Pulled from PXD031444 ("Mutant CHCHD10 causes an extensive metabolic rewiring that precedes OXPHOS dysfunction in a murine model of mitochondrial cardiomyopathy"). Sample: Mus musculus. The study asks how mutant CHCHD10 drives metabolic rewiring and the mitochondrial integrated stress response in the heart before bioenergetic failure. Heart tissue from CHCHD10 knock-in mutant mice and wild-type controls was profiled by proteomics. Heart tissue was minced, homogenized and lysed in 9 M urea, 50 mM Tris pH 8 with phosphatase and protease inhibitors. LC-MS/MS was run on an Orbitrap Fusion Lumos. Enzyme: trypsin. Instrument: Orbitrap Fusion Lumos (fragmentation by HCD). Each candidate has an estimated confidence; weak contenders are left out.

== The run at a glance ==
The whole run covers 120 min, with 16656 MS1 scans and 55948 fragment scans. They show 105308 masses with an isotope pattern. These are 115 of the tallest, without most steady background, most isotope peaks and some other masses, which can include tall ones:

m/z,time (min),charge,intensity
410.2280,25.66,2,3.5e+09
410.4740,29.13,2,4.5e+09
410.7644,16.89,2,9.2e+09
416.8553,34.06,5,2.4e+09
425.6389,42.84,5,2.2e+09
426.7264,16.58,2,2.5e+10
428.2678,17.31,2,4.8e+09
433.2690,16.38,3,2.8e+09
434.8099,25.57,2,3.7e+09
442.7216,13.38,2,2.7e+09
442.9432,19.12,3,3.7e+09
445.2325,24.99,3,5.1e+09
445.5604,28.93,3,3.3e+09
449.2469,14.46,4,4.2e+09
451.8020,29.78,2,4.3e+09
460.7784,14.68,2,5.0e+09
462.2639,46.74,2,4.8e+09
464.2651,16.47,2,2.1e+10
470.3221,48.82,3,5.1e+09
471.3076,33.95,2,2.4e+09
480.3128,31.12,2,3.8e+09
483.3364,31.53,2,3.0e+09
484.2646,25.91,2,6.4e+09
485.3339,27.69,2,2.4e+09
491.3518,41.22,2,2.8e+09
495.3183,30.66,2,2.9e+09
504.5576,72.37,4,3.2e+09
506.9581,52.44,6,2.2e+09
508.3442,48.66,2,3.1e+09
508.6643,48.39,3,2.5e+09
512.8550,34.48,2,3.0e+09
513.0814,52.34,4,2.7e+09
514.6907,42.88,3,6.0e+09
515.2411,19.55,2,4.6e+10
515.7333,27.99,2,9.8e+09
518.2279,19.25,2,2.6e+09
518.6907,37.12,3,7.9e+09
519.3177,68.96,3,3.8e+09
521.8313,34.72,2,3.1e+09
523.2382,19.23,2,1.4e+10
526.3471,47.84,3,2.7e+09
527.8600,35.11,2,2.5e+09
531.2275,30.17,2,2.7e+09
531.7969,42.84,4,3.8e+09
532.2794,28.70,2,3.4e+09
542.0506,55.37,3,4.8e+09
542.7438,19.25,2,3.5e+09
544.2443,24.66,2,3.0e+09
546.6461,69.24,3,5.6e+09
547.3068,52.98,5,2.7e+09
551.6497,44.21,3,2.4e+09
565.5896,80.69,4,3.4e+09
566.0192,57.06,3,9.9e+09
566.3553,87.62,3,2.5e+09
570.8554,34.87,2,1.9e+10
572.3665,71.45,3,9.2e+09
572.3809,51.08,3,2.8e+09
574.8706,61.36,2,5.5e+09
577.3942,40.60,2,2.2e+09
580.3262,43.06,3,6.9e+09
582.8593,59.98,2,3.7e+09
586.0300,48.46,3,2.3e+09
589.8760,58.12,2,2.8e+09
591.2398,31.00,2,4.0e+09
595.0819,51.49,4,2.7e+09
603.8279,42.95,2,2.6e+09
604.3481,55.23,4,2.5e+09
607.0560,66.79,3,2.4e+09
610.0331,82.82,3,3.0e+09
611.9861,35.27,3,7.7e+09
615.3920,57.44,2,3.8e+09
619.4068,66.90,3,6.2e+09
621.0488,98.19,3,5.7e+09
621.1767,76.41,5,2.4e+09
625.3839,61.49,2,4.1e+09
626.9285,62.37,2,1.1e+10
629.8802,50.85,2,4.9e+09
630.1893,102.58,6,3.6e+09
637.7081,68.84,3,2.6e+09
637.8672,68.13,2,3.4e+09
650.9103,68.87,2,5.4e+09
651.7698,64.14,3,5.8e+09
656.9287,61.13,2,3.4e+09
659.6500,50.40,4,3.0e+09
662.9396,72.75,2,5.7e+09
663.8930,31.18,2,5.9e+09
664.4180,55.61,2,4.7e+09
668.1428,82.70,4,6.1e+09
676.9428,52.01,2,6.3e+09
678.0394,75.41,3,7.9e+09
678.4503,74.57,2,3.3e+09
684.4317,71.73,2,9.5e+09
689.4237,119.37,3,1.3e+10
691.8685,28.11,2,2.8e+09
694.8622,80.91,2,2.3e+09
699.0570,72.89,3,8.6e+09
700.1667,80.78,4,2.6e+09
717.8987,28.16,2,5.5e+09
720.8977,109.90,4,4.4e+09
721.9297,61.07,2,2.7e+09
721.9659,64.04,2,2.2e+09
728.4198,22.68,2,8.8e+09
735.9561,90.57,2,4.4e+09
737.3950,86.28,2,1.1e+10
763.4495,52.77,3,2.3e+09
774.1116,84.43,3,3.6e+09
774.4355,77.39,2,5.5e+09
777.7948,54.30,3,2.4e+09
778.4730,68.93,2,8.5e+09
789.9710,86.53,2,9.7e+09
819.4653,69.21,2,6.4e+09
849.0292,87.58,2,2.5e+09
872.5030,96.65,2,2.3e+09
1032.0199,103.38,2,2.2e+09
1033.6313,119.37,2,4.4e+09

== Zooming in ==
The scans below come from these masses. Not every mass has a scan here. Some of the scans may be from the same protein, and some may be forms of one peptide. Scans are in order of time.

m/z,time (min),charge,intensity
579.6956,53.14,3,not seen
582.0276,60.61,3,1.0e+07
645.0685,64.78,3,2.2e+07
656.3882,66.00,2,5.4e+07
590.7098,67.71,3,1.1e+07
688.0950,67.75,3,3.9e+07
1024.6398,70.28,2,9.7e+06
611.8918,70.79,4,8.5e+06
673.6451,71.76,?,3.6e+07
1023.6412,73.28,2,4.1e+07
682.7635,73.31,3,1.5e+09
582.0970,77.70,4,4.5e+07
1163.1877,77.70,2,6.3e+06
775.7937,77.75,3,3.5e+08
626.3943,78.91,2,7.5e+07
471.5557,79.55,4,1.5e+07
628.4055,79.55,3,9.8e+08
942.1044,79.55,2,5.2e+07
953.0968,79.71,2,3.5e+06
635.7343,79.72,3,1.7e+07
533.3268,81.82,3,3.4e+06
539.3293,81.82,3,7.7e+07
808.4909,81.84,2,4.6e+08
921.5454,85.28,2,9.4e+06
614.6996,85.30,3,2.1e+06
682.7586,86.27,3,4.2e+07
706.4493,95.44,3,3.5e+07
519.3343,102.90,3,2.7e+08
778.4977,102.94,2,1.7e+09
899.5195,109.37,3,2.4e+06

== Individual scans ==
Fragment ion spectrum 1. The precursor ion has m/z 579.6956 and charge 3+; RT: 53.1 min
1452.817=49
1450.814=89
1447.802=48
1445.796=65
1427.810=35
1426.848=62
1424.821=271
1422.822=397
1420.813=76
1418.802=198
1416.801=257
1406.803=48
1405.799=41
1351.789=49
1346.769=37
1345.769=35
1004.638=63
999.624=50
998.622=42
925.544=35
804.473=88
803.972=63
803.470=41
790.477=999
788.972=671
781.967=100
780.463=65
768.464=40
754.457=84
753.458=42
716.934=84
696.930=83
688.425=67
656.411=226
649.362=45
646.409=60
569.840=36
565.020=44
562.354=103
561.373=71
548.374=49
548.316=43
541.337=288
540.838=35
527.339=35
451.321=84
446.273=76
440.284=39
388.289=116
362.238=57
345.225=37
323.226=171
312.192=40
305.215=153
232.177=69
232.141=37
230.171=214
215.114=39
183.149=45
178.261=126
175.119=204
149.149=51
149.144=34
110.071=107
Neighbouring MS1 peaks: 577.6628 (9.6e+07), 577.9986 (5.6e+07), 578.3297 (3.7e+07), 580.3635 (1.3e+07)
Ions assigned: 175.119 is y(1) | 232.141 is y(2) | 345.225 is y(3) | 446.273 is y(4) | 656.411 is y(6) | 688.425 is y(9)^2+ | 362.238 is b(1) | 548.316 is b(2) | 649.362 is b(3) | 541.337 is b(4)^2+ | 646.409 is b(6)^2+ | 696.930 is b(7)^2+ | 215.114 is y(2)-NH3 | 305.215 is whole tag
Sequence: (tmtpro)-GWTK(tmtpro)PITIGR, probability 99%
Source protein: Isocitrate dehydrogenase [NADP], mitochondrial (Idh2, P54071)

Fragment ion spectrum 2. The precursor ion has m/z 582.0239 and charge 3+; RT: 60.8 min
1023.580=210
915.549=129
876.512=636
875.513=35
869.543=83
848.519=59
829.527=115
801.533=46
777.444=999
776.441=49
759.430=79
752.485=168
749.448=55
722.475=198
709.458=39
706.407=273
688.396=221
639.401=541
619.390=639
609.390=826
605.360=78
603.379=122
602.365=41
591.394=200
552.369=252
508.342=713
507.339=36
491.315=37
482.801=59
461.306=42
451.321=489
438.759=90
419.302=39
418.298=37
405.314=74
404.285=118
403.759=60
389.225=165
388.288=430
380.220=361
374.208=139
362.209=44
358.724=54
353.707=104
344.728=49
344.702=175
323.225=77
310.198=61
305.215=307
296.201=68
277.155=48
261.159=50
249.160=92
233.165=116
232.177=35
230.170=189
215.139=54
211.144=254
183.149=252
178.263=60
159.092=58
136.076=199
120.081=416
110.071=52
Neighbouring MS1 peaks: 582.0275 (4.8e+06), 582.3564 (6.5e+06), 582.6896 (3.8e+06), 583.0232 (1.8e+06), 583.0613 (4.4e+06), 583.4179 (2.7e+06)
Ions assigned: 451.321 is y(1) | 552.369 is y(2) | 639.401 is y(3) | 752.485 is y(4) | 915.549 is y(5) | 619.390 is b(2) | 310.198 is b(2)^2+ | 358.724 is b(3)^2+ | 829.527 is b(4) | 602.365 is b(2)-NH3 | 405.314 is a(1) | 591.394 is a(2) | 801.533 is a(4) | 374.208 is int. PLY | 136.076 is imm Y | 159.092 is imm W | 305.215 is whole tag
Sequence: K(tmtpro)WPLYLSTK(tmtpro), probability 80% / (tmtpro)-KWPLYLSTK(tmtpro), probability 5%
Positional isomers that this scan does not fully resolve.
Source protein: Isocitrate dehydrogenase [NADP], mitochondrial (Idh2, P54071)

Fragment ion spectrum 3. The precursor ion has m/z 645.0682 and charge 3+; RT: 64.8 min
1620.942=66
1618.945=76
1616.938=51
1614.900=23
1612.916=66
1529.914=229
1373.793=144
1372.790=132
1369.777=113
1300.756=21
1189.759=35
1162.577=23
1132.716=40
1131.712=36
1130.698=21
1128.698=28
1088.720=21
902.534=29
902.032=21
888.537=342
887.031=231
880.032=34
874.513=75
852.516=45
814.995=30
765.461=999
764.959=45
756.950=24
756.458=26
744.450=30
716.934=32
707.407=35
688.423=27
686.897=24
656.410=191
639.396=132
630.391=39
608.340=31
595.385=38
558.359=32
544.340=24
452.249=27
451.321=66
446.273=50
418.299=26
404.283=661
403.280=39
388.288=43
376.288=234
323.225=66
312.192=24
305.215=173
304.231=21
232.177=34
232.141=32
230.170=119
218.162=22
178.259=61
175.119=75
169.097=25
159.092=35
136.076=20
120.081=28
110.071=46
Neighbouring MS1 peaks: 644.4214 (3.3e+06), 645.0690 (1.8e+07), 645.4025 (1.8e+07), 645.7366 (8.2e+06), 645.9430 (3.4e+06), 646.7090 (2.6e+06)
Against scan 1, the neutral mass is about 196.12 Da heavier. The peaks in common include scan 1's y(1), y(2), y(4), y(6) and y(9)^2+. Shifted by that mass, divided by the ion's charge: that scan's b(1) to 558.359 (b(3) here), b(4)^2+ to 639.396 (b(6)^2+ here).
Ions assigned: 175.119 is y(1) | 232.141 is y(2) | 446.273 is y(4) | 656.410 is y(6) | 1088.720 is y(7) | 1189.759 is y(8) | 595.385 is y(8)^2+ | 688.423 is y(9)^2+ | 716.934 is y(10)^2+ | 1529.914 is y(11) | 765.461 is y(11)^2+ | 404.283 is b(1) | 558.359 is b(3) | 639.396 is b(6)^2+ | 756.458 is y(11)-H2O^2+ | 756.950 is y(11)-NH3^2+ | 630.391 is b(6)-H2O^2+ | 376.288 is a(1) | 312.192 is int. PIT | 874.513 is int. PGWTK(tmtpro) | 159.092 is imm W | 305.215 is whole tag
Sequence: (tmtpro)-VPGWTK(tmtpro)PITIGR, probability 99%
Source protein: Isocitrate dehydrogenase [NADP], mitochondrial (Idh2, P54071)

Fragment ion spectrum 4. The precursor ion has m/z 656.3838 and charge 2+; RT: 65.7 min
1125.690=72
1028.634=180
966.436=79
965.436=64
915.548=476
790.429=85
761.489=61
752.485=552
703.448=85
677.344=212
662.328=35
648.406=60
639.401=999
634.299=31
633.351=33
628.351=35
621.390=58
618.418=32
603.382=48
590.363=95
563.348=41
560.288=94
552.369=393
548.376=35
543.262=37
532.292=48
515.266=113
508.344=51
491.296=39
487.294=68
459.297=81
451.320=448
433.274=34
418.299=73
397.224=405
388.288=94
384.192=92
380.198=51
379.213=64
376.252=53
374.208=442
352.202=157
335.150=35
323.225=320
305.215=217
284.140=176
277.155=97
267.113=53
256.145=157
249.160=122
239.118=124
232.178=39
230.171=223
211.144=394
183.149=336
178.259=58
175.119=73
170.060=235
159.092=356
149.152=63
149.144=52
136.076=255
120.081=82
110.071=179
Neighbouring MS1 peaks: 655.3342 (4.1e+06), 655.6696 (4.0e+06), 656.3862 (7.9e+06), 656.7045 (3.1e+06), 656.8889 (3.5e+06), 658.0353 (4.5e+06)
Ions assigned: 451.320 is y(1) | 552.369 is y(2) | 639.401 is y(3) | 752.485 is y(4) | 915.548 is y(5) | 1028.634 is y(6) | 1125.690 is y(7) | 563.348 is y(7)^2+ | 284.140 is b(2) | 397.224 is b(3) | 560.288 is b(4) | 621.390 is y(3)-H2O | 379.213 is b(3)-H2O | 256.145 is a(2) | 532.292 is a(4) | 183.149 is int. PL-CO | 211.144 is int. PL | 249.160 is int. LY-CO | 277.155 is int. LY | 374.208 is int. PLY | 487.294 is int. PLYL | 136.076 is imm Y | 159.092 is imm W | 305.215 is whole tag
Sequence: WPLYLSTK(tmtpro), probability 99%
Source protein: Isocitrate dehydrogenase [NADP], mitochondrial (Idh2, P54071) (or a close relative)

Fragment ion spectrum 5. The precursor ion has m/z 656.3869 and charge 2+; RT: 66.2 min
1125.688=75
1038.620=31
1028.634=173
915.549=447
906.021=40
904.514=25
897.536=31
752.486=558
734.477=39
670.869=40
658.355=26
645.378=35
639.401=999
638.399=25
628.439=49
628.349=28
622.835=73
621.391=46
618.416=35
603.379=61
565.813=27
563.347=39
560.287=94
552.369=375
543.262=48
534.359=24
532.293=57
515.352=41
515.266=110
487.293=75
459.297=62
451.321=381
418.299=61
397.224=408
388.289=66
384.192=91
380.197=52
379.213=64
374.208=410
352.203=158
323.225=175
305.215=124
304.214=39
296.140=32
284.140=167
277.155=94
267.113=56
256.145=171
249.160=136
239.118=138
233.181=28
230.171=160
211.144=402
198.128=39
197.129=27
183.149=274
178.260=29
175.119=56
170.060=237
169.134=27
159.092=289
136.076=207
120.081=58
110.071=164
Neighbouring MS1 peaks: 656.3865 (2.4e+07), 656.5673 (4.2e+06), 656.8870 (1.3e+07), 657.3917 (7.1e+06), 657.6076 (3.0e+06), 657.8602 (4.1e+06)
Same precursor as scan 4. Recurring here: that scan's y(1), y(2), y(3), y(4), y(5), y(6), y(7) and y(7)^2+.
Ions assigned: 451.321 is y(1) | 552.369 is y(2) | 639.401 is y(3) | 752.486 is y(4) | 915.549 is y(5) | 1028.634 is y(6) | 1125.688 is y(7) | 563.347 is y(7)^2+ | 284.140 is b(2) | 397.224 is b(3) | 560.287 is b(4) | 534.359 is y(2)-H2O | 621.391 is y(3)-H2O | 734.477 is y(4)-H2O | 897.536 is y(5)-H2O | 379.213 is b(3)-H2O | 256.145 is a(2) | 532.293 is a(4) | 183.149 is int. PL-CO | 211.144 is int. PL | 249.160 is int. LY-CO | 277.155 is int. LY | 374.208 is int. PLY | 487.293 is int. PLYL | 136.076 is imm Y | 159.092 is imm W | 305.215 is whole tag
Sequence: WPLYLSTK(tmtpro), probability 99%
Source protein: Isocitrate dehydrogenase [NADP], mitochondrial (Idh2, P54071) (or a close relative)

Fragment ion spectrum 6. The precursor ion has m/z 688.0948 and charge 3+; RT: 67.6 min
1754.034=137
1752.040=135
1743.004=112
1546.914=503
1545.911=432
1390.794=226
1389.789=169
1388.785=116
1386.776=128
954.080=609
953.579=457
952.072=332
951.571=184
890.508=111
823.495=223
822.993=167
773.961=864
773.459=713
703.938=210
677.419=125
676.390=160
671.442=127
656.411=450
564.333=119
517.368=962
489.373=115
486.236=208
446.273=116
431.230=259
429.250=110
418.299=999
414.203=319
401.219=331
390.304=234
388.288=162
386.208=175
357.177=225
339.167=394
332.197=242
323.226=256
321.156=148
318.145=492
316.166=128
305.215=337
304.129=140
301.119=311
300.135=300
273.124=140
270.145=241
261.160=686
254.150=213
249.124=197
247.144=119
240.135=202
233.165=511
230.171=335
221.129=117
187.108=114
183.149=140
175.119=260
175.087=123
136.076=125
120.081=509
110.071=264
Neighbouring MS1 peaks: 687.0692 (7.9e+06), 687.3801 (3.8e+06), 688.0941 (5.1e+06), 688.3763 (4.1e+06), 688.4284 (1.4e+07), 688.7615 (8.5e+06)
Compared with scan 3, this peptide measures about 129.08 Da heavier. Recurring here: scan 3's y(1), y(4) and y(6). Moved by the same mass, divided by the ion's charge: scan 3's b(6)^2+ to 703.938 (b(7)^2+ here).
Ions assigned: 175.119 is y(1) | 446.273 is y(4) | 656.411 is y(6) | 1545.911 is y(11) | 773.459 is y(11)^2+ | 822.993 is y(12)^2+ | 418.299 is b(1) | 517.368 is b(2) | 671.442 is b(4) | 703.938 is b(7)^2+ | 429.250 is y(4)-NH3 | 390.304 is a(1) | 489.373 is a(2) | 254.150 is int. VPG | 890.508 is int. PGW(ox)TK(tmtpro) | 305.215 is whole tag | 773.961 is y(11)^2+ isotope | 823.495 is y(12)^2+ isotope | 1546.914 is y(11) isotope
Sequence: (tmtpro)-LVPGW(ox)TK(tmtpro)PITIGR, probability 70%
Source protein: Isocitrate dehydrogenase [NADP], mitochondrial (Idh2, P54071), if the peptide is right

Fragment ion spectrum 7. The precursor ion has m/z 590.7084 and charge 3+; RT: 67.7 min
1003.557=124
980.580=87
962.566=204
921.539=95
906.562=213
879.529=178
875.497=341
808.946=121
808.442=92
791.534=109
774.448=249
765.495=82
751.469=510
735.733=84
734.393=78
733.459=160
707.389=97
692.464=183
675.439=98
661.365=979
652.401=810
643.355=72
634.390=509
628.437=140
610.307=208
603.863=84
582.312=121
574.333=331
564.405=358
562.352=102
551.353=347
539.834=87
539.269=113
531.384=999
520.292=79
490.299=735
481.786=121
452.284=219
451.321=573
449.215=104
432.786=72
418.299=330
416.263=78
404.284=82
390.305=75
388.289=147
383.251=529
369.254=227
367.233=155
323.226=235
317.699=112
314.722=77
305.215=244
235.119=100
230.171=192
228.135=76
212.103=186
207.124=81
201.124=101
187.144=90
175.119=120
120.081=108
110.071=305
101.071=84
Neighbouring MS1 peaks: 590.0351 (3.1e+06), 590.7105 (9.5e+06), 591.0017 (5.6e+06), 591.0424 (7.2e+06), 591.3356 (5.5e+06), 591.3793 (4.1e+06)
Ions assigned: 451.321 is y(1) | 564.405 is y(2) | 692.464 is y(3) | 791.534 is y(4) | 906.562 is y(5) | 418.299 is b(1) | 531.384 is b(2) | 628.437 is b(3) | 765.495 is b(4) | 383.251 is b(4)^2+ | 432.786 is b(5)^2+ | 490.299 is b(6)^2+ | 539.834 is b(7)^2+ | 603.863 is b(8)^2+ | 675.439 is y(3)-NH3 | 390.305 is a(1) | 449.215 is int. PHVD | 101.071 is imm Q | 110.071 is imm H | 305.215 is whole tag
Sequence: (tmtpro)-ILPHVDVQLK(tmtpro), probability 99%
Source protein: Isocitrate dehydrogenase [NADP], mitochondrial (Idh2, P54071)

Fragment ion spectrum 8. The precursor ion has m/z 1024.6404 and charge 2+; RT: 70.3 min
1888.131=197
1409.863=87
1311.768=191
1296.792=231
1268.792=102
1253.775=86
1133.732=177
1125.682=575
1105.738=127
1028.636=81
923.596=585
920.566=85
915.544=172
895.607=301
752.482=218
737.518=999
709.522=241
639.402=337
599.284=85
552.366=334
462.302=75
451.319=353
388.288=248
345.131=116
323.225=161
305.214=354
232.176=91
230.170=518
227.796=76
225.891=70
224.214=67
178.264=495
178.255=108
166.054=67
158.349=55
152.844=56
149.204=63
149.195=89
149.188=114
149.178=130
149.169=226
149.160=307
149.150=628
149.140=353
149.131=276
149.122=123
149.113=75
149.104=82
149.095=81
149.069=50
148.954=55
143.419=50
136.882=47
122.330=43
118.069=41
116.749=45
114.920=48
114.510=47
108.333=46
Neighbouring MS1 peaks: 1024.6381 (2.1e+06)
Compared with scan 5, this peptide measures about 736.51 Da heavier. Recurring here: that scan's y(1), y(2), y(3), y(4), y(5), y(6) and y(7). Moved by the same mass: that scan's b(3) to 1133.732 (b(4) here), b(4) to 1296.792 (b(5) here).
Ions assigned: 451.319 is y(1) | 552.366 is y(2) | 639.402 is y(3) | 752.482 is y(4) | 915.544 is y(5) | 1028.636 is y(6) | 1125.682 is y(7) | 1311.768 is y(8) | 737.518 is b(1) | 923.596 is b(2) | 1133.732 is b(4) | 1296.792 is b(5) | 1409.863 is b(6) | 709.522 is a(1) | 895.607 is a(2) | 1105.738 is a(4) | 1268.792 is a(5) | 305.214 is whole tag
Sequence: (tmtpro)-K(tmtpro)WPLYLSTK(tmtpro), probability 99%
Source protein: Isocitrate dehydrogenase [NADP], mitochondrial (Idh2, P54071)

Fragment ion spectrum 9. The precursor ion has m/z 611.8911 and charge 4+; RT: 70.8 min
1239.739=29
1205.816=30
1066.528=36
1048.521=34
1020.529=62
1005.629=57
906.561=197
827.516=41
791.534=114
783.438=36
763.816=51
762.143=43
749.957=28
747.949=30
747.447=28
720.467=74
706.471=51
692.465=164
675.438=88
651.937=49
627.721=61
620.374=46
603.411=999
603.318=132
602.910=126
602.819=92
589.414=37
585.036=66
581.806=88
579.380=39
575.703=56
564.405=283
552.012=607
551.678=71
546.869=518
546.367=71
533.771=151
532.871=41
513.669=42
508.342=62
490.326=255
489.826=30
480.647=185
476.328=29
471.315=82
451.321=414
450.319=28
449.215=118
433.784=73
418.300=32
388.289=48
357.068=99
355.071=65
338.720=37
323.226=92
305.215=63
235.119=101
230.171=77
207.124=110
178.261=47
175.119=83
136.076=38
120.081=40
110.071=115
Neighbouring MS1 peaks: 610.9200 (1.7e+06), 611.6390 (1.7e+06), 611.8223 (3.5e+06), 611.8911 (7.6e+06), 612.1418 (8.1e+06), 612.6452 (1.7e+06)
Relative to scan 7, the neutral mass is about 674.43 Da heavier. The peaks in common include scan 7's y(1), y(2), y(3), y(4) and y(5). Shifted by that mass, divided by the ion's charge: scan 7's b(2) to 1205.816 (b(5) here), b(4)^2+ to 720.467 (b(7)^2+ here), b(6)^2+ to 827.516 (b(9)^2+ here).
Ions assigned: 451.321 is y(1) | 564.405 is y(2) | 692.465 is y(3) | 791.534 is y(4) | 906.561 is y(5) | 1005.629 is y(6) | 1239.739 is y(8) | 620.374 is y(8)^2+ | 433.784 is b(2)^2+ | 490.326 is b(3)^2+ | 546.869 is b(4)^2+ | 1205.816 is b(5) | 603.411 is b(5)^2+ | 651.937 is b(6)^2+ | 720.467 is b(7)^2+ | 480.647 is b(7)^3+ | 513.669 is b(8)^3+ | 827.516 is b(9)^2+ | 552.012 is b(9)^3+ | 585.036 is b(10)^3+ | 627.721 is b(11)^3+ | 675.438 is y(3)-NH3 | 207.124 is int. PH-CO | 235.119 is int. PH | 449.215 is int. PHVD | 110.071 is imm H | 305.215 is whole tag
Sequence: (tmtpro)-EK(tmtpro)LILPHVDVQLK(tmtpro), probability 99%
Source protein: Isocitrate dehydrogenase [NADP], mitochondrial (Idh2, P54071)

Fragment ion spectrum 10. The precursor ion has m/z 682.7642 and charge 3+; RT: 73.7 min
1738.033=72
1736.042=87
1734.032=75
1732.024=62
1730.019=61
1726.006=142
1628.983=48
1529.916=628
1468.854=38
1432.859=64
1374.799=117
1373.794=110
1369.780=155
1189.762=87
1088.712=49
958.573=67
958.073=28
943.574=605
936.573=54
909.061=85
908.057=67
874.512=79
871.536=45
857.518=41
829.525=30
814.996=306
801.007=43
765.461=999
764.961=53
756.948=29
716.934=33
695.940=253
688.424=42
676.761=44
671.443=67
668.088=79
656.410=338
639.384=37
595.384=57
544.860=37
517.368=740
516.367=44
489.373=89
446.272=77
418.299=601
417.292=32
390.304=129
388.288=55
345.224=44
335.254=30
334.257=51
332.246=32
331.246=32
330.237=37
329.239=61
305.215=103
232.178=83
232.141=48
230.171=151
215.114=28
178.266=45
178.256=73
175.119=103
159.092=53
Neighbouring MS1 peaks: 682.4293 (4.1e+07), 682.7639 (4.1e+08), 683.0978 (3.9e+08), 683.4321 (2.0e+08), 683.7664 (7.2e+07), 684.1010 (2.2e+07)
Against scan 3, this peptide measures about 113.09 Da heavier. Shared peaks include that scan's y(6), y(7), y(8), y(8)^2+, y(9)^2+, y(10)^2+, y(11) and y(11)^2+. Moved by the same mass, divided by the ion's charge: that scan's b(1) to 517.368 (b(2) here), b(3) to 671.443 (b(4) here), b(6)^2+ to 695.940 (b(7)^2+ here).
Ions assigned: 175.119 is y(1) | 232.141 is y(2) | 345.224 is y(3) | 446.272 is y(4) | 656.410 is y(6) | 1088.712 is y(7) | 544.860 is y(7)^2+ | 1189.762 is y(8) | 595.384 is y(8)^2+ | 688.424 is y(9)^2+ | 1432.859 is y(10) | 716.934 is y(10)^2+ | 1529.916 is y(11) | 765.461 is y(11)^2+ | 1628.983 is y(12) | 814.996 is y(12)^2+ | 418.299 is b(1) | 517.368 is b(2) | 671.443 is b(4) | 857.518 is b(5) | 958.573 is b(6) | 695.940 is b(7)^2+ | 801.007 is b(9)^2+ | 215.114 is y(2)-NH3 | 639.384 is y(6)-NH3 | 756.948 is y(11)-NH3^2+ | 390.304 is a(1) | 489.373 is a(2) | 829.525 is a(5) | 676.761 is precursor-H2O^3+ | 874.512 is int. PGWTK(tmtpro) | 159.092 is imm W | 305.215 is whole tag
Sequence: (tmtpro)-LVPGWTK(tmtpro)PITIGR, probability 99%
Source protein: Isocitrate dehydrogenase [NADP], mitochondrial (Idh2, P54071)

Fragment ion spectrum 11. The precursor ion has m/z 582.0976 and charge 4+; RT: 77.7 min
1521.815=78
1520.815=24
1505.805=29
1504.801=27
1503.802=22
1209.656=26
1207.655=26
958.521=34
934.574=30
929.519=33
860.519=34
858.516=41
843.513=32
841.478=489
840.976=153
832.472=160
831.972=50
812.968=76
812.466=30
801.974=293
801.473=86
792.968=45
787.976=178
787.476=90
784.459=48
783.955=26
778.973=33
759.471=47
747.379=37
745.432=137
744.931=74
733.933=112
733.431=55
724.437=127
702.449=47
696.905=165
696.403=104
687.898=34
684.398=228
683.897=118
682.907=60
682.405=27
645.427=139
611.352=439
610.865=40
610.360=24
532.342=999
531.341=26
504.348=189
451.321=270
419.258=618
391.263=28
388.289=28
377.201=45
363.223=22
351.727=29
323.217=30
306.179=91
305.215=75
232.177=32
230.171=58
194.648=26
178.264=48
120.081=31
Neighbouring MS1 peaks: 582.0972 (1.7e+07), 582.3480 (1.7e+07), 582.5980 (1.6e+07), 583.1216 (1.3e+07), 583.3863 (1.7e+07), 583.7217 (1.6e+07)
Ions assigned: 451.321 is y(1) | 611.352 is y(2) | 306.179 is y(2)^2+ | 724.437 is y(3) | 934.574 is y(5) | 610.360 is y(7)^2+ | 683.897 is y(8)^2+ | 733.431 is y(9)^2+ | 783.955 is y(10)^2+ | 812.466 is y(11)^2+ | 840.976 is y(12)^2+ | 419.258 is b(1) | 532.342 is b(2) | 645.427 is b(3) | 702.449 is b(4) | 759.471 is b(5) | 860.519 is b(6) | 696.403 is b(10)^2+ | 744.931 is b(11)^2+ | 801.473 is b(12)^2+ | 831.972 is y(12)-H2O^2+ | 929.519 is b(14)-NH3^2+ | 391.263 is a(1) | 504.348 is a(2) | 120.081 is imm F | 305.215 is whole tag | 696.905 is b(10)^2+ isotope | 784.459 is y(10)^2+ isotope
Sequence: (tmtpro)-NILGGTVFREPIIC(cam)K(tmtpro), probability 99%
Source protein: Isocitrate dehydrogenase [NADP], mitochondrial (Idh2, P54071)

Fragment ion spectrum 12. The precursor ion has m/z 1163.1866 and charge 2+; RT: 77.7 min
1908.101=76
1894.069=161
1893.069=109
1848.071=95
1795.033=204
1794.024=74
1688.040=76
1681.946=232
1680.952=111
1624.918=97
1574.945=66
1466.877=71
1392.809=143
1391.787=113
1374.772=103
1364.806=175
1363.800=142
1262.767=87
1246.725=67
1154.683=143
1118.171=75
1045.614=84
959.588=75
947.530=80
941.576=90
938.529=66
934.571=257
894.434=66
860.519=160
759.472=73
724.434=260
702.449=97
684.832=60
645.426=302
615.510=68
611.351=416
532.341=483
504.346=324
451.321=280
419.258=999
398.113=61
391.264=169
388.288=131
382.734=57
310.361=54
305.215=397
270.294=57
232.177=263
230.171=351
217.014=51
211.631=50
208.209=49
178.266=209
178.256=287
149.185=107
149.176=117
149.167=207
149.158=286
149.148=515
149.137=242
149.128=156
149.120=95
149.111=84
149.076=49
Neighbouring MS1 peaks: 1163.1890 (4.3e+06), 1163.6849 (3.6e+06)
Same neutral mass as scan 11, in a different charge state and at about the same time. Shared peaks include scan 11's b(3), b(4), b(5), b(6), y(1), y(2), y(3) and y(5).
Ions assigned: 451.321 is y(1) | 611.351 is y(2) | 724.434 is y(3) | 934.571 is y(5) | 1680.952 is y(12) | 1794.024 is y(13) | 419.258 is b(1) | 532.341 is b(2) | 645.426 is b(3) | 702.449 is b(4) | 759.472 is b(5) | 860.519 is b(6) | 959.588 is b(7) | 1262.767 is b(9) | 1391.787 is b(10) | 1045.614 is y(6)-H2O | 941.576 is b(7)-H2O | 1374.772 is b(10)-NH3 | 391.264 is a(1) | 504.346 is a(2) | 1363.800 is a(10) | 1154.683 is precursor-NH3^2+ | 305.215 is whole tag | 1364.806 is a(10) isotope
Sequence: (tmtpro)-NILGGTVFREPIIC(cam)K(tmtpro), probability 99%
Source protein: Isocitrate dehydrogenase [NADP], mitochondrial (Idh2, P54071)

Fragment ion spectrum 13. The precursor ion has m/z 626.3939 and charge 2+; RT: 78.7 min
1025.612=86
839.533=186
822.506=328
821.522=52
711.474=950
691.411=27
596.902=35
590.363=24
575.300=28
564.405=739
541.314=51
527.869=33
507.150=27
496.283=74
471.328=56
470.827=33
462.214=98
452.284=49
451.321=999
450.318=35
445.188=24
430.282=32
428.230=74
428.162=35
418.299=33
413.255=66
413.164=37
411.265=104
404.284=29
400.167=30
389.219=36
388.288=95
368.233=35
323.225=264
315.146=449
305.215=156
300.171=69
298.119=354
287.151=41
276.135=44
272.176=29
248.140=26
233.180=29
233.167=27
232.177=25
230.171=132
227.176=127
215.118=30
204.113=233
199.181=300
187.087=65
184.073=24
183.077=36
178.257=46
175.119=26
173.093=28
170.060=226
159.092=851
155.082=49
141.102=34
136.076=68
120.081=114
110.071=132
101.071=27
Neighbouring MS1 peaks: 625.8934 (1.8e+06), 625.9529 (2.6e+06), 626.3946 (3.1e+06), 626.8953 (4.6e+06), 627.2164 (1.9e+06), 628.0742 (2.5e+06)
Ions assigned: 451.321 is y(1) | 564.405 is y(2) | 711.474 is y(3) | 839.533 is y(4) | 1025.612 is y(5) | 227.176 is b(2) | 413.255 is b(3) | 541.314 is b(4) | 821.522 is y(4)-H2O | 822.506 is y(4)-NH3 | 199.181 is a(2) | 248.140 is int. QF-CO | 272.176 is int. IW-CO | 276.135 is int. QF | 287.151 is int. WQ-CO | 300.171 is int. IW | 315.146 is int. WQ | 389.219 is int. QFI | 428.230 is int. IWQ | 462.214 is int. WQF | 575.300 is int. IWQF | 101.071 is imm Q | 120.081 is imm F | 159.092 is imm W | 305.215 is whole tag
Sequence: IIWQFIK(tmtpro), probability 95%
Source protein: Isocitrate dehydrogenase [NADP], mitochondrial (Idh2, P54071) (or a close relative)

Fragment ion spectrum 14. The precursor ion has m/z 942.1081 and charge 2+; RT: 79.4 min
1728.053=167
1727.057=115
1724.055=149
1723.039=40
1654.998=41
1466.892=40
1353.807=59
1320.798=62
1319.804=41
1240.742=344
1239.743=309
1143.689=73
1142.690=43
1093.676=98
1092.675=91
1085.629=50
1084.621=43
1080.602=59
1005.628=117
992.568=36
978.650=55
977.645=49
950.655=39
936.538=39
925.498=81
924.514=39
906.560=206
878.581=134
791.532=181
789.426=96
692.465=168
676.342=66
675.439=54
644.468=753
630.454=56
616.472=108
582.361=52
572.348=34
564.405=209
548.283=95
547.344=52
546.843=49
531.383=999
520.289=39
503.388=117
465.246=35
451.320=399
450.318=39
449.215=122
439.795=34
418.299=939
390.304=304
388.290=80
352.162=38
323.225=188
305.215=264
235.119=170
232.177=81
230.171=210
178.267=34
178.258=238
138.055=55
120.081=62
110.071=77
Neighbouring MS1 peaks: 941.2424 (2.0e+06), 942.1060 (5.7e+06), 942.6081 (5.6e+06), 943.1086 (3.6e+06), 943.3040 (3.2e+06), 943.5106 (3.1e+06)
Relative to scan 7, the neutral mass is about 113.10 Da heavier. Shared peaks include scan 7's b(1), b(2), y(1), y(2), y(3), y(4) and y(5). Moved by the same mass, divided by the ion's charge: scan 7's b(4) to 878.581 (b(5) here), b(4)^2+ to 439.795 (b(5)^2+ here), b(6)^2+ to 546.843 (b(7)^2+ here).
Ions assigned: 451.320 is y(1) | 564.405 is y(2) | 692.465 is y(3) | 791.532 is y(4) | 906.560 is y(5) | 1005.628 is y(6) | 1142.690 is y(7) | 1239.743 is y(8) | 418.299 is b(1) | 531.383 is b(2) | 644.468 is b(3) | 878.581 is b(5) | 439.795 is b(5)^2+ | 977.645 is b(6) | 1092.675 is b(7) | 546.843 is b(7)^2+ | 1319.804 is b(9) | 675.439 is y(3)-NH3 | 390.304 is a(1) | 503.388 is a(2) | 616.472 is a(3) | 235.119 is int. PH | 352.162 is int. HVD | 449.215 is int. PHVD | 548.283 is int. PHVDV | 676.342 is int. PHVDVQ | 110.071 is imm H | 305.215 is whole tag | 547.344 is b(7)^2+ isotope | 978.650 is b(6) isotope | 1093.676 is b(7) isotope | 1240.742 is y(8) isotope | 1320.798 is b(9) isotope
Sequence: (tmtpro)-LILPHVDVQLK(tmtpro), probability 99%
Source protein: Isocitrate dehydrogenase [NADP], mitochondrial (Idh2, P54071)

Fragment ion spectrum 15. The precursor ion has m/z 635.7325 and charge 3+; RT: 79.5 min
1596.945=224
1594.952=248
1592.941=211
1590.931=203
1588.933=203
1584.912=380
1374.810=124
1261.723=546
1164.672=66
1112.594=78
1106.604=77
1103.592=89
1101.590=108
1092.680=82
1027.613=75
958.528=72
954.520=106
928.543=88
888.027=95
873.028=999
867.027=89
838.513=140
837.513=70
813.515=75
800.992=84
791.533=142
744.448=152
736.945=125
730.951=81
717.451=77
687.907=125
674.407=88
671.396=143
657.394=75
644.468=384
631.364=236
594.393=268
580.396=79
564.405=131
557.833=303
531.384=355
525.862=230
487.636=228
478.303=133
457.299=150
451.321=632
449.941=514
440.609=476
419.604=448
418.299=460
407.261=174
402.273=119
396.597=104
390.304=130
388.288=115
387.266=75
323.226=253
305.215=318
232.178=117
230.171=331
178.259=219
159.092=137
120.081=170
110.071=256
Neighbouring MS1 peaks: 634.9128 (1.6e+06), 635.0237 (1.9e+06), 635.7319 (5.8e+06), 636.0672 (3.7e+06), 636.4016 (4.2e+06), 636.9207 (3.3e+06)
Compared with scan 14, this peptide measures about 21.97 Da heavier. Shared peaks include scan 14's b(1), b(2), b(3), y(1), y(2) and y(4). Shifted by that mass, divided by the ion's charge: that scan's b(7)^2+ to 557.833, y(5) to 928.543, y(6) to 1027.613, y(7) to 1164.672, y(8) to 1261.723.
Ions assigned: 451.321 is y(1) | 564.405 is y(2) | 791.533 is y(4) | 928.543 is y(5) | 1027.613 is y(6) | 1164.672 is y(7) | 1261.723 is y(8) | 631.364 is y(8)^2+ | 1374.810 is y(9) | 687.907 is y(9)^2+ | 744.448 is y(10)^2+ | 418.299 is b(1) | 531.384 is b(2) | 644.468 is b(3) | 557.833 is b(7)^2+ | 671.396 is b(9)^2+ | 390.304 is a(1) | 110.071 is imm H | 305.215 is whole tag
Sequence: (tmtpro)-LILPHVDVQLK(tmtpro) with a sodium ion in place of a proton (+21.982 Da); the site is not settled, probability 90%
Source protein: Isocitrate dehydrogenase [NADP], mitochondrial (Idh2, P54071)

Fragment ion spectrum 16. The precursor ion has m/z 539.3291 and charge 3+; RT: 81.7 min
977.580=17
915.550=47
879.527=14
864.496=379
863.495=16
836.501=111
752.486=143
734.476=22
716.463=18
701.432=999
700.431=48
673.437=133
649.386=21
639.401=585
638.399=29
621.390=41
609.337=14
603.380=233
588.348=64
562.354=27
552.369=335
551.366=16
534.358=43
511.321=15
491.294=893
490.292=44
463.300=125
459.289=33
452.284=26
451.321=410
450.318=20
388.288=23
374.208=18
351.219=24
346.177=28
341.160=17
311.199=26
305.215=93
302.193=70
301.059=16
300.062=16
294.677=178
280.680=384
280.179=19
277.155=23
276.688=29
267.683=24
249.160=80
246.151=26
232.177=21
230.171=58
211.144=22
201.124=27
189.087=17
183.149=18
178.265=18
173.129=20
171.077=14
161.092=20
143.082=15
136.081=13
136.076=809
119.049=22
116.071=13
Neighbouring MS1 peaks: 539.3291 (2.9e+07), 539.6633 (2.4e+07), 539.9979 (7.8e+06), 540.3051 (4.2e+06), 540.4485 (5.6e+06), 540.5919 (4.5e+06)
Against scan 5, the neutral mass is about 304.21 Da heavier. Recurring here: that scan's y(1), y(2), y(3), y(4) and y(5). Shifted by that mass: that scan's b(2) to 588.348, b(3) to 701.432, b(4) to 864.496.
Ions assigned: 451.321 is y(1) | 552.369 is y(2) | 276.688 is y(2)^2+ | 639.401 is y(3) | 752.486 is y(4) | 915.550 is y(5) | 491.294 is b(1) | 588.348 is b(2) | 701.432 is b(3) | 864.496 is b(4) | 977.580 is b(5) | 534.358 is y(2)-H2O | 267.683 is y(2)-H2O^2+ | 621.390 is y(3)-H2O | 311.199 is y(3)-H2O^2+ | 734.476 is y(4)-H2O | 463.300 is a(1) | 673.437 is a(3) | 836.501 is a(4) | 161.092 is int. ST-CO | 171.077 is int. ST-H2O | 173.129 is int. LS-CO | 183.149 is int. PL-CO | 189.087 is int. ST | 201.124 is int. LS | 211.144 is int. PL | 249.160 is int. LY-CO | 277.155 is int. LY | 374.208 is int. PLY | 136.076 is imm Y | 305.215 is whole tag
Sequence: (tmtpro)-WPLYLSTK(tmtpro), probability 99%
Source protein: Isocitrate dehydrogenase [NADP], mitochondrial (Idh2, P54071) (or a close relative)

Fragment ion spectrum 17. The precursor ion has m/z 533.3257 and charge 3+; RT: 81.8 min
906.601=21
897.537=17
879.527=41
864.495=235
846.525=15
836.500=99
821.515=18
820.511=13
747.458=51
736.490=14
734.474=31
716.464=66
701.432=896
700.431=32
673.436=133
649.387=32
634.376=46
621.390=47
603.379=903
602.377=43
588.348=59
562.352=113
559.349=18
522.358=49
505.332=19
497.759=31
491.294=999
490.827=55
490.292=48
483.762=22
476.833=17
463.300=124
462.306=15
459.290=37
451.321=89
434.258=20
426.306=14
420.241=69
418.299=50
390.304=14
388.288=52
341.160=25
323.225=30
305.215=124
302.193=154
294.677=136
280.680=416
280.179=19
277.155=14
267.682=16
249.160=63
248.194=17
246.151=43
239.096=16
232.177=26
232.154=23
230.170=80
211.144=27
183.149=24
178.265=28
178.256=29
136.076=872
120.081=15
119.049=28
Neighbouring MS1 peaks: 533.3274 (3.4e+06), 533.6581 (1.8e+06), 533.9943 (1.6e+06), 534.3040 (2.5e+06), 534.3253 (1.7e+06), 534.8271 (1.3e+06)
Compared with scan 16, the neutral mass is about 18.01 Da lighter. The peaks in common include that scan's b(1), b(2), b(3), b(4) and y(1). Shifted by that mass, divided by the ion's charge: that scan's y(2)^2+ to 267.682, y(3) to 621.390, y(4) to 734.474, y(5) to 897.537.
Ions assigned: 451.321 is y(1) | 267.682 is y(2)^2+ | 621.390 is y(3) | 734.474 is y(4) | 897.537 is y(5) | 491.294 is b(1) | 588.348 is b(2) | 701.432 is b(3) | 864.495 is b(4) | 603.379 is y(3)-H2O | 302.193 is y(3)-H2O^2+ | 716.464 is y(4)-H2O | 879.527 is y(5)-H2O | 463.300 is a(1) | 673.436 is a(3) | 836.500 is a(4) | 183.149 is int. PL-CO | 211.144 is int. PL | 249.160 is int. LY-CO | 277.155 is int. LY | 136.076 is imm Y | 305.215 is whole tag
Sequence: (tmtpro)-WPLYLST(-h2o)K(tmtpro), probability 75% / (tmtpro)-WPLYLS(-h2o)TK(tmtpro), probability 15%
Positional isomers that this scan does not fully resolve.
Source protein: Isocitrate dehydrogenase [NADP], mitochondrial (Idh2, P54071) (or a close relative)

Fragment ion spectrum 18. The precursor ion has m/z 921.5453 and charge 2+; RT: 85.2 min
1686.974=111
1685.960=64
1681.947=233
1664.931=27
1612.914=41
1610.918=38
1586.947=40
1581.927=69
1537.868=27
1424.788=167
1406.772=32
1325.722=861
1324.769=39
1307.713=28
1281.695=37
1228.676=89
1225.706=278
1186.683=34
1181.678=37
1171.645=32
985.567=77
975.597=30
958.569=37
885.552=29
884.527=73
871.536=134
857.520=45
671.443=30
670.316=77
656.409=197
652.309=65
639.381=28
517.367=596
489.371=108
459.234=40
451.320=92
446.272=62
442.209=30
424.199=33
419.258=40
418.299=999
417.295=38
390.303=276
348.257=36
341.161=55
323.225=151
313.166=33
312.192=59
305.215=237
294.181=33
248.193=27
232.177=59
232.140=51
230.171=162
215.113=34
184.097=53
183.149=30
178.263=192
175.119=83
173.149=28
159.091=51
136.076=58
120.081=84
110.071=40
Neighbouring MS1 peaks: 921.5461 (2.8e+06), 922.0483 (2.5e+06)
Against scan 10, this peptide measures about 204.19 Da lighter. Shared peaks include scan 10's b(2), b(4), b(5), b(6), y(1), y(2), y(4) and y(6). Shifted by that mass: that scan's y(7) to 884.527, y(8) to 985.567, y(10) to 1228.676, y(11) to 1325.722, y(12) to 1424.788.
Ions assigned: 175.119 is y(1) | 232.140 is y(2) | 446.272 is y(4) | 656.409 is y(6) | 884.527 is y(7) | 985.567 is y(8) | 1171.645 is y(9) | 1228.676 is y(10) | 1325.722 is y(11) | 1424.788 is y(12) | 418.299 is b(1) | 517.367 is b(2) | 671.443 is b(4) | 857.520 is b(5) | 958.569 is b(6) | 1186.683 is b(7) | 215.113 is y(2)-NH3 | 639.381 is y(6)-NH3 | 1307.713 is y(11)-H2O | 1406.772 is y(12)-H2O | 390.303 is a(1) | 489.371 is a(2) | 294.181 is int. PIT-H2O | 312.192 is int. PIT | 341.161 is int. PGW | 442.209 is int. PGWT | 670.316 is int. PGWTK(succ) | 159.091 is imm W | 305.215 is whole tag
Sequence: (tmtpro)-LVPGWTK(succ)PITIGR, probability 90%
Source protein: Isocitrate dehydrogenase [NADP], mitochondrial (Idh2, P54071)

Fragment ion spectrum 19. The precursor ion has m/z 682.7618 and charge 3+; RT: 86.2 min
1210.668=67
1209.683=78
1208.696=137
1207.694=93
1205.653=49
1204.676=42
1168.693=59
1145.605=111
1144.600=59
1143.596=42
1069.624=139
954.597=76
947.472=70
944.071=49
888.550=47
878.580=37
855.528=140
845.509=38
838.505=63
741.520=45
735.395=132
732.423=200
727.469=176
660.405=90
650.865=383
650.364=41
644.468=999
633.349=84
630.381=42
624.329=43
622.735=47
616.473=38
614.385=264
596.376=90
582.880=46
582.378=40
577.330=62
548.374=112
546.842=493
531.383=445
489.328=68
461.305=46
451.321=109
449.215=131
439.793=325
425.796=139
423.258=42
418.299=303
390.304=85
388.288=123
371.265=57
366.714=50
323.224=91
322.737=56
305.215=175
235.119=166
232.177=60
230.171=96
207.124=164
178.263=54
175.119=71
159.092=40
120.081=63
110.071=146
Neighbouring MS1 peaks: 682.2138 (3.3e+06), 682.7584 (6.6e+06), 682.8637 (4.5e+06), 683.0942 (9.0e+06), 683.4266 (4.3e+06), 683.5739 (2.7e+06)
Compared with scan 14, this peptide measures about 163.06 Da heavier. Shared peaks include that scan's b(1), b(2), b(3), b(5), b(5)^2+ and b(7)^2+. Moved by the same mass: that scan's y(1) to 614.385 (y(2) here), y(2) to 727.469 (y(3) here), y(3) to 855.528 (y(4) here), y(4) to 954.597 (y(5) here), y(5) to 1069.624 (y(6) here).
Ions assigned: 614.385 is y(2) | 727.469 is y(3) | 855.528 is y(4) | 954.597 is y(5) | 1069.624 is y(6) | 1168.693 is y(7) | 418.299 is b(1) | 531.383 is b(2) | 644.468 is b(3) | 741.520 is b(4) | 878.580 is b(5) | 439.793 is b(5)^2+ | 489.328 is b(6)^2+ | 546.842 is b(7)^2+ | 596.376 is b(8)^2+ | 660.405 is b(9)^2+ | 838.505 is y(4)-NH3 | 390.304 is a(1) | 616.473 is a(3) | 207.124 is int. PH-CO | 235.119 is int. PH | 449.215 is int. PHVD | 110.071 is imm H | 305.215 is whole tag
Sequence: (tmtpro)-LILPHVDVQLK(tmtpro)Y, probability 99%
Source protein: Isocitrate dehydrogenase [NADP], mitochondrial (Idh2, P54071)

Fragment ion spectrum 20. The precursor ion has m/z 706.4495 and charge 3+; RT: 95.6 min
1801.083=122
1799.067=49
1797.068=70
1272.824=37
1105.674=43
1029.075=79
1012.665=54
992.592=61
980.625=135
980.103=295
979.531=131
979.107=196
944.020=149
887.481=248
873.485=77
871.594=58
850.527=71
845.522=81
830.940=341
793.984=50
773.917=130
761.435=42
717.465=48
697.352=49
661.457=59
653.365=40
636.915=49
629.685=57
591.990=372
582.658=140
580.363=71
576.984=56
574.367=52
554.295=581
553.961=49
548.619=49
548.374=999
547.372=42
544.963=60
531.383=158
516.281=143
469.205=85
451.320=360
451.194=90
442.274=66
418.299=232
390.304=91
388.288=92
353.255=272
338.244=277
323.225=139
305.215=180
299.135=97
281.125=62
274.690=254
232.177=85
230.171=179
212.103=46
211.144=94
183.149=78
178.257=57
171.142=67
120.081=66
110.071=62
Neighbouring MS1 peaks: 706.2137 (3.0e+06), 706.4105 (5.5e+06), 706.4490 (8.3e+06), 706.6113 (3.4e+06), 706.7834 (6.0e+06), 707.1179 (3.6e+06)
Ions assigned: 451.320 is y(1) | 580.363 is y(2) | 1012.665 is y(3) | 1272.824 is y(5) | 636.915 is y(5)^2+ | 793.984 is y(7)^2+ | 850.527 is y(8)^2+ | 418.299 is b(1) | 531.383 is b(2) | 717.465 is b(3) | 845.522 is b(4) | 992.592 is b(5) | 1105.674 is b(6) | 390.304 is a(1) | 120.081 is imm F | 305.215 is whole tag
Sequence: (tmtpro)-IIWQFIK(tmtpro)EK(tmtpro), probability 99%
Source protein: Isocitrate dehydrogenase [NADP], mitochondrial (Idh2, P54071)

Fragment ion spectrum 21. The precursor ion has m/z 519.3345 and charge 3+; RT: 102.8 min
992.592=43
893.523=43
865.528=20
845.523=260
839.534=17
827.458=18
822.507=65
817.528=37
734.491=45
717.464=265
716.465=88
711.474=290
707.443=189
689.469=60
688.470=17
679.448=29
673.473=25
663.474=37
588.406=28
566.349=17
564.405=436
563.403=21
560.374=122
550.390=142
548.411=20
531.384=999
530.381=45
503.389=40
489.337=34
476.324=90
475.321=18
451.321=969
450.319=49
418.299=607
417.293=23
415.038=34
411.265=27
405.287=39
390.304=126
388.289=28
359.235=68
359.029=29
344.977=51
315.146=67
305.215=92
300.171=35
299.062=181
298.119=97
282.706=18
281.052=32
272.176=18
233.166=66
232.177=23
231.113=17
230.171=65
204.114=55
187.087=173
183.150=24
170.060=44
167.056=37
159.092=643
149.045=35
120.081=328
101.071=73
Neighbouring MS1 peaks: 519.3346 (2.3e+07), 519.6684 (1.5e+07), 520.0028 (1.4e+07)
Relative to scan 13, the neutral mass is about 304.21 Da heavier. Shared peaks include scan 13's y(1), y(2), y(3) and y(4). Shifted by that mass: that scan's b(2) to 531.384, b(3) to 717.464, b(4) to 845.523.
Ions assigned: 451.321 is y(1) | 564.405 is y(2) | 282.706 is y(2)^2+ | 711.474 is y(3) | 839.534 is y(4) | 418.299 is b(1) | 531.384 is b(2) | 717.464 is b(3) | 845.523 is b(4) | 992.592 is b(5) | 822.507 is y(4)-NH3 | 390.304 is a(1) | 503.389 is a(2) | 689.469 is a(3) | 817.528 is a(4) | 272.176 is int. IW-CO | 300.171 is int. IW | 315.146 is int. WQ | 101.071 is imm Q | 120.081 is imm F | 159.092 is imm W | 305.215 is whole tag
Sequence: (tmtpro)-IIWQFIK(tmtpro), probability 98%
Source protein: Isocitrate dehydrogenase [NADP], mitochondrial (Idh2, P54071) (or a close relative)

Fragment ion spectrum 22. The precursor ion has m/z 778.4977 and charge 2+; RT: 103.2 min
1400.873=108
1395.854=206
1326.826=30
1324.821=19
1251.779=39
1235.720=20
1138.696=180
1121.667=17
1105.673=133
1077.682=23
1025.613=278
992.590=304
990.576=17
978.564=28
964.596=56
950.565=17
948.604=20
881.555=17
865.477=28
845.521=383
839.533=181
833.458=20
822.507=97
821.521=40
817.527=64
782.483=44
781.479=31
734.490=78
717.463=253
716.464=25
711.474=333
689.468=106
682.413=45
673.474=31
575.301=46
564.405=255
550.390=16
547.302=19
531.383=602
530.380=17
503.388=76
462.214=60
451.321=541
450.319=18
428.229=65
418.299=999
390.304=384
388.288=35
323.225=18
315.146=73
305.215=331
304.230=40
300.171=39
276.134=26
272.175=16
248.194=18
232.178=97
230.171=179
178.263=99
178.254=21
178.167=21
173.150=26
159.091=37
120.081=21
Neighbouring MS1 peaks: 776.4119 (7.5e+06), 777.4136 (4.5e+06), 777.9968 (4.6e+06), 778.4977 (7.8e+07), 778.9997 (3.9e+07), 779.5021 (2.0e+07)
The same neutral mass as scan 21, in a different charge state and at about the same time. The peaks in common include scan 21's b(2), b(3), b(4), b(5), y(1), y(2), y(3) and y(4).
Ions assigned: 451.321 is y(1) | 564.405 is y(2) | 711.474 is y(3) | 839.533 is y(4) | 1025.613 is y(5) | 1138.696 is y(6) | 418.299 is b(1) | 531.383 is b(2) | 717.463 is b(3) | 845.521 is b(4) | 992.590 is b(5) | 1105.673 is b(6) | 821.521 is y(4)-H2O | 822.507 is y(4)-NH3 | 1121.667 is y(6)-NH3 | 390.304 is a(1) | 503.388 is a(2) | 689.468 is a(3) | 817.527 is a(4) | 964.596 is a(5) | 1077.682 is a(6) | 272.175 is int. IW-CO | 276.134 is int. QF | 300.171 is int. IW | 315.146 is int. WQ | 428.229 is int. IWQ | 462.214 is int. WQF | 575.301 is int. IWQF | 120.081 is imm F | 159.091 is imm W | 305.215 is whole tag
Sequence: (tmtpro)-IIWQFIK(tmtpro), probability 98%
Source protein: Isocitrate dehydrogenase [NADP], mitochondrial (Idh2, P54071) (or a close relative)

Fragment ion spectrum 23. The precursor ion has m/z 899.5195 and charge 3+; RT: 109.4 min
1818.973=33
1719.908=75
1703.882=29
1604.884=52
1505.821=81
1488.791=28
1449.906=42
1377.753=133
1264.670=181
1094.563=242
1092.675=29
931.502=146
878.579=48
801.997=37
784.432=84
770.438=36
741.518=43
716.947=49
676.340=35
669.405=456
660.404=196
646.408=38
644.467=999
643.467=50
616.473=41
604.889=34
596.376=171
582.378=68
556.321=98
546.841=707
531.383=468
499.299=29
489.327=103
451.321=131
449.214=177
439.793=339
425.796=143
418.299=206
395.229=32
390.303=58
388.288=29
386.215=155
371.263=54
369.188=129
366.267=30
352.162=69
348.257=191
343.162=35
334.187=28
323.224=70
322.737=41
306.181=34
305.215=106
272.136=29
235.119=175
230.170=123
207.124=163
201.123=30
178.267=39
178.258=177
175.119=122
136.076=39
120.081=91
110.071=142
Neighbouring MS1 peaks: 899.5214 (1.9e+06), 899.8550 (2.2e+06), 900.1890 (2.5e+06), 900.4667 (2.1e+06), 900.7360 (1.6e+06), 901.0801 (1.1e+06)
Against scan 19, this peptide measures about 650.27 Da heavier. Shared peaks include scan 19's b(3), b(4), b(5), b(5)^2+, b(6)^2+, b(7)^2+, b(8)^2+ and b(9)^2+. Shifted by that mass: scan 19's y(2) to 1264.670 (y(10) here), y(3) to 1377.753 (y(11) here), y(4) to 1505.821 (y(12) here), y(5) to 1604.884 (y(13) here), y(6) to 1719.908 (y(14) here).
Ions assigned: 175.119 is y(1) | 386.215 is y(3) | 499.299 is y(4) | 556.321 is y(5) | 669.405 is y(6) | 784.432 is y(7) | 931.502 is y(8) | 1094.563 is y(9) | 1264.670 is y(10) | 1377.753 is y(11) | 1505.821 is y(12) | 1604.884 is y(13) | 1719.908 is y(14) | 1818.973 is y(15) | 418.299 is b(1) | 531.383 is b(2) | 644.467 is b(3) | 741.518 is b(4) | 878.579 is b(5) | 439.793 is b(5)^2+ | 489.327 is b(6)^2+ | 1092.675 is b(7) | 546.841 is b(7)^2+ | 596.376 is b(8)^2+ | 660.404 is b(9)^2+ | 716.947 is b(10)^2+ | 801.997 is b(11)^2+ | 272.136 is y(2)-NH3 | 369.188 is y(3)-NH3 | 1488.791 is y(12)-NH3 | 390.303 is a(1) | 616.473 is a(3) | 207.124 is int. PH-CO | 235.119 is int. PH | 334.187 is int. PHV | 343.162 is int. DVQ | 352.162 is int. HVD | 449.214 is int. PHVD | 676.340 is int. PHVDVQ | 110.071 is imm H | 120.081 is imm F | 136.076 is imm Y | 305.215 is whole tag
Sequence: (tmtpro)-LILPHVDVQLK(ac)YFDLGLPNR, probability 90%
Source protein: Isocitrate dehydrogenase [NADP], mitochondrial (Idh2, P54071)

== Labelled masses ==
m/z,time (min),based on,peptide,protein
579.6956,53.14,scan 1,(tmtpro)-GWTK(tmtpro)PITIGR,Idh2
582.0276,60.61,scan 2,K(tmtpro)WPLYLSTK(tmtpro) (site uncertain),Idh2
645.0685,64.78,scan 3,(tmtpro)-VPGWTK(tmtpro)PITIGR,Idh2
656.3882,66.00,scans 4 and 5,WPLYLSTK(tmtpro),Idh2 (or a close relative)
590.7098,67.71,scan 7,(tmtpro)-ILPHVDVQLK(tmtpro),Idh2
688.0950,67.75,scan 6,(tmtpro)-LVPGW(ox)TK(tmtpro)PITIGR (uncertain),"Idh2, if the peptide is right"
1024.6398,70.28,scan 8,(tmtpro)-K(tmtpro)WPLYLSTK(tmtpro),Idh2
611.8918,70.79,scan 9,(tmtpro)-EK(tmtpro)LILPHVDVQLK(tmtpro),Idh2
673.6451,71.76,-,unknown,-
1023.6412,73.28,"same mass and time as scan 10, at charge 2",(tmtpro)-LVPGWTK(tmtpro)PITIGR,Idh2
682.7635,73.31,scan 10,(tmtpro)-LVPGWTK(tmtpro)PITIGR,Idh2
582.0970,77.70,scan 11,(tmtpro)-NILGGTVFREPIIC(cam)K(tmtpro),Idh2
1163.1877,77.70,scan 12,(tmtpro)-NILGGTVFREPIIC(cam)K(tmtpro),Idh2
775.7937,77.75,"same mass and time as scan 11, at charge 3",(tmtpro)-NILGGTVFREPIIC(cam)K(tmtpro),Idh2
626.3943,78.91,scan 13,IIWQFIK(tmtpro),Idh2 (or a close relative)
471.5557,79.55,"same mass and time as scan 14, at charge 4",(tmtpro)-LILPHVDVQLK(tmtpro),Idh2
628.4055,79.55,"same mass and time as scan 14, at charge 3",(tmtpro)-LILPHVDVQLK(tmtpro),Idh2
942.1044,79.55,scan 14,(tmtpro)-LILPHVDVQLK(tmtpro),Idh2
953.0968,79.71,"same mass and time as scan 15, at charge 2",(tmtpro)-LILPHVDVQLK(tmtpro) + a sodium ion in place of a proton (+21.982 Da) (site open),Idh2
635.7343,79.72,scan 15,(tmtpro)-LILPHVDVQLK(tmtpro) with a sodium ion in place of a proton (+21.982 Da); the site is not settled,Idh2
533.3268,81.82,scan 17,(tmtpro)-WPLYLST(-h2o)K(tmtpro) (site uncertain),Idh2 (or a close relative)
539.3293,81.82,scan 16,(tmtpro)-WPLYLSTK(tmtpro),Idh2 (or a close relative)
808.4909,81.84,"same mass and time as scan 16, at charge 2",(tmtpro)-WPLYLSTK(tmtpro),Idh2 (or a close relative)
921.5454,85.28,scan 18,(tmtpro)-LVPGWTK(succ)PITIGR,Idh2
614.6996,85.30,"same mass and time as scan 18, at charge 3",(tmtpro)-LVPGWTK(succ)PITIGR,Idh2
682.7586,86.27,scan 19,(tmtpro)-LILPHVDVQLK(tmtpro)Y,Idh2
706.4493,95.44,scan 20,(tmtpro)-IIWQFIK(tmtpro)EK(tmtpro),Idh2
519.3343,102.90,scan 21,(tmtpro)-IIWQFIK(tmtpro),Idh2 (or a close relative)
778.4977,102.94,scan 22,(tmtpro)-IIWQFIK(tmtpro),Idh2 (or a close relative)
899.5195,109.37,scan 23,(tmtpro)-LILPHVDVQLK(ac)YFDLGLPNR,Idh2

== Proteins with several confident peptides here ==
- Scans 1, 2, 3, 4, 5, 7, 8, 9, 10, 11, 12, 13, 14, 15, 16, 17, 18, 19, 20, 21, 22 and 23: 13 peptides of Isocitrate dehydrogenase [NADP], mitochondrial (Idh2, P54071). These scans cover residues 61-89, 141-155, 160-172 and 243-251 of its 452 residues. 2 of the peptides could also come from a close relative. Scan 6 may belong here too.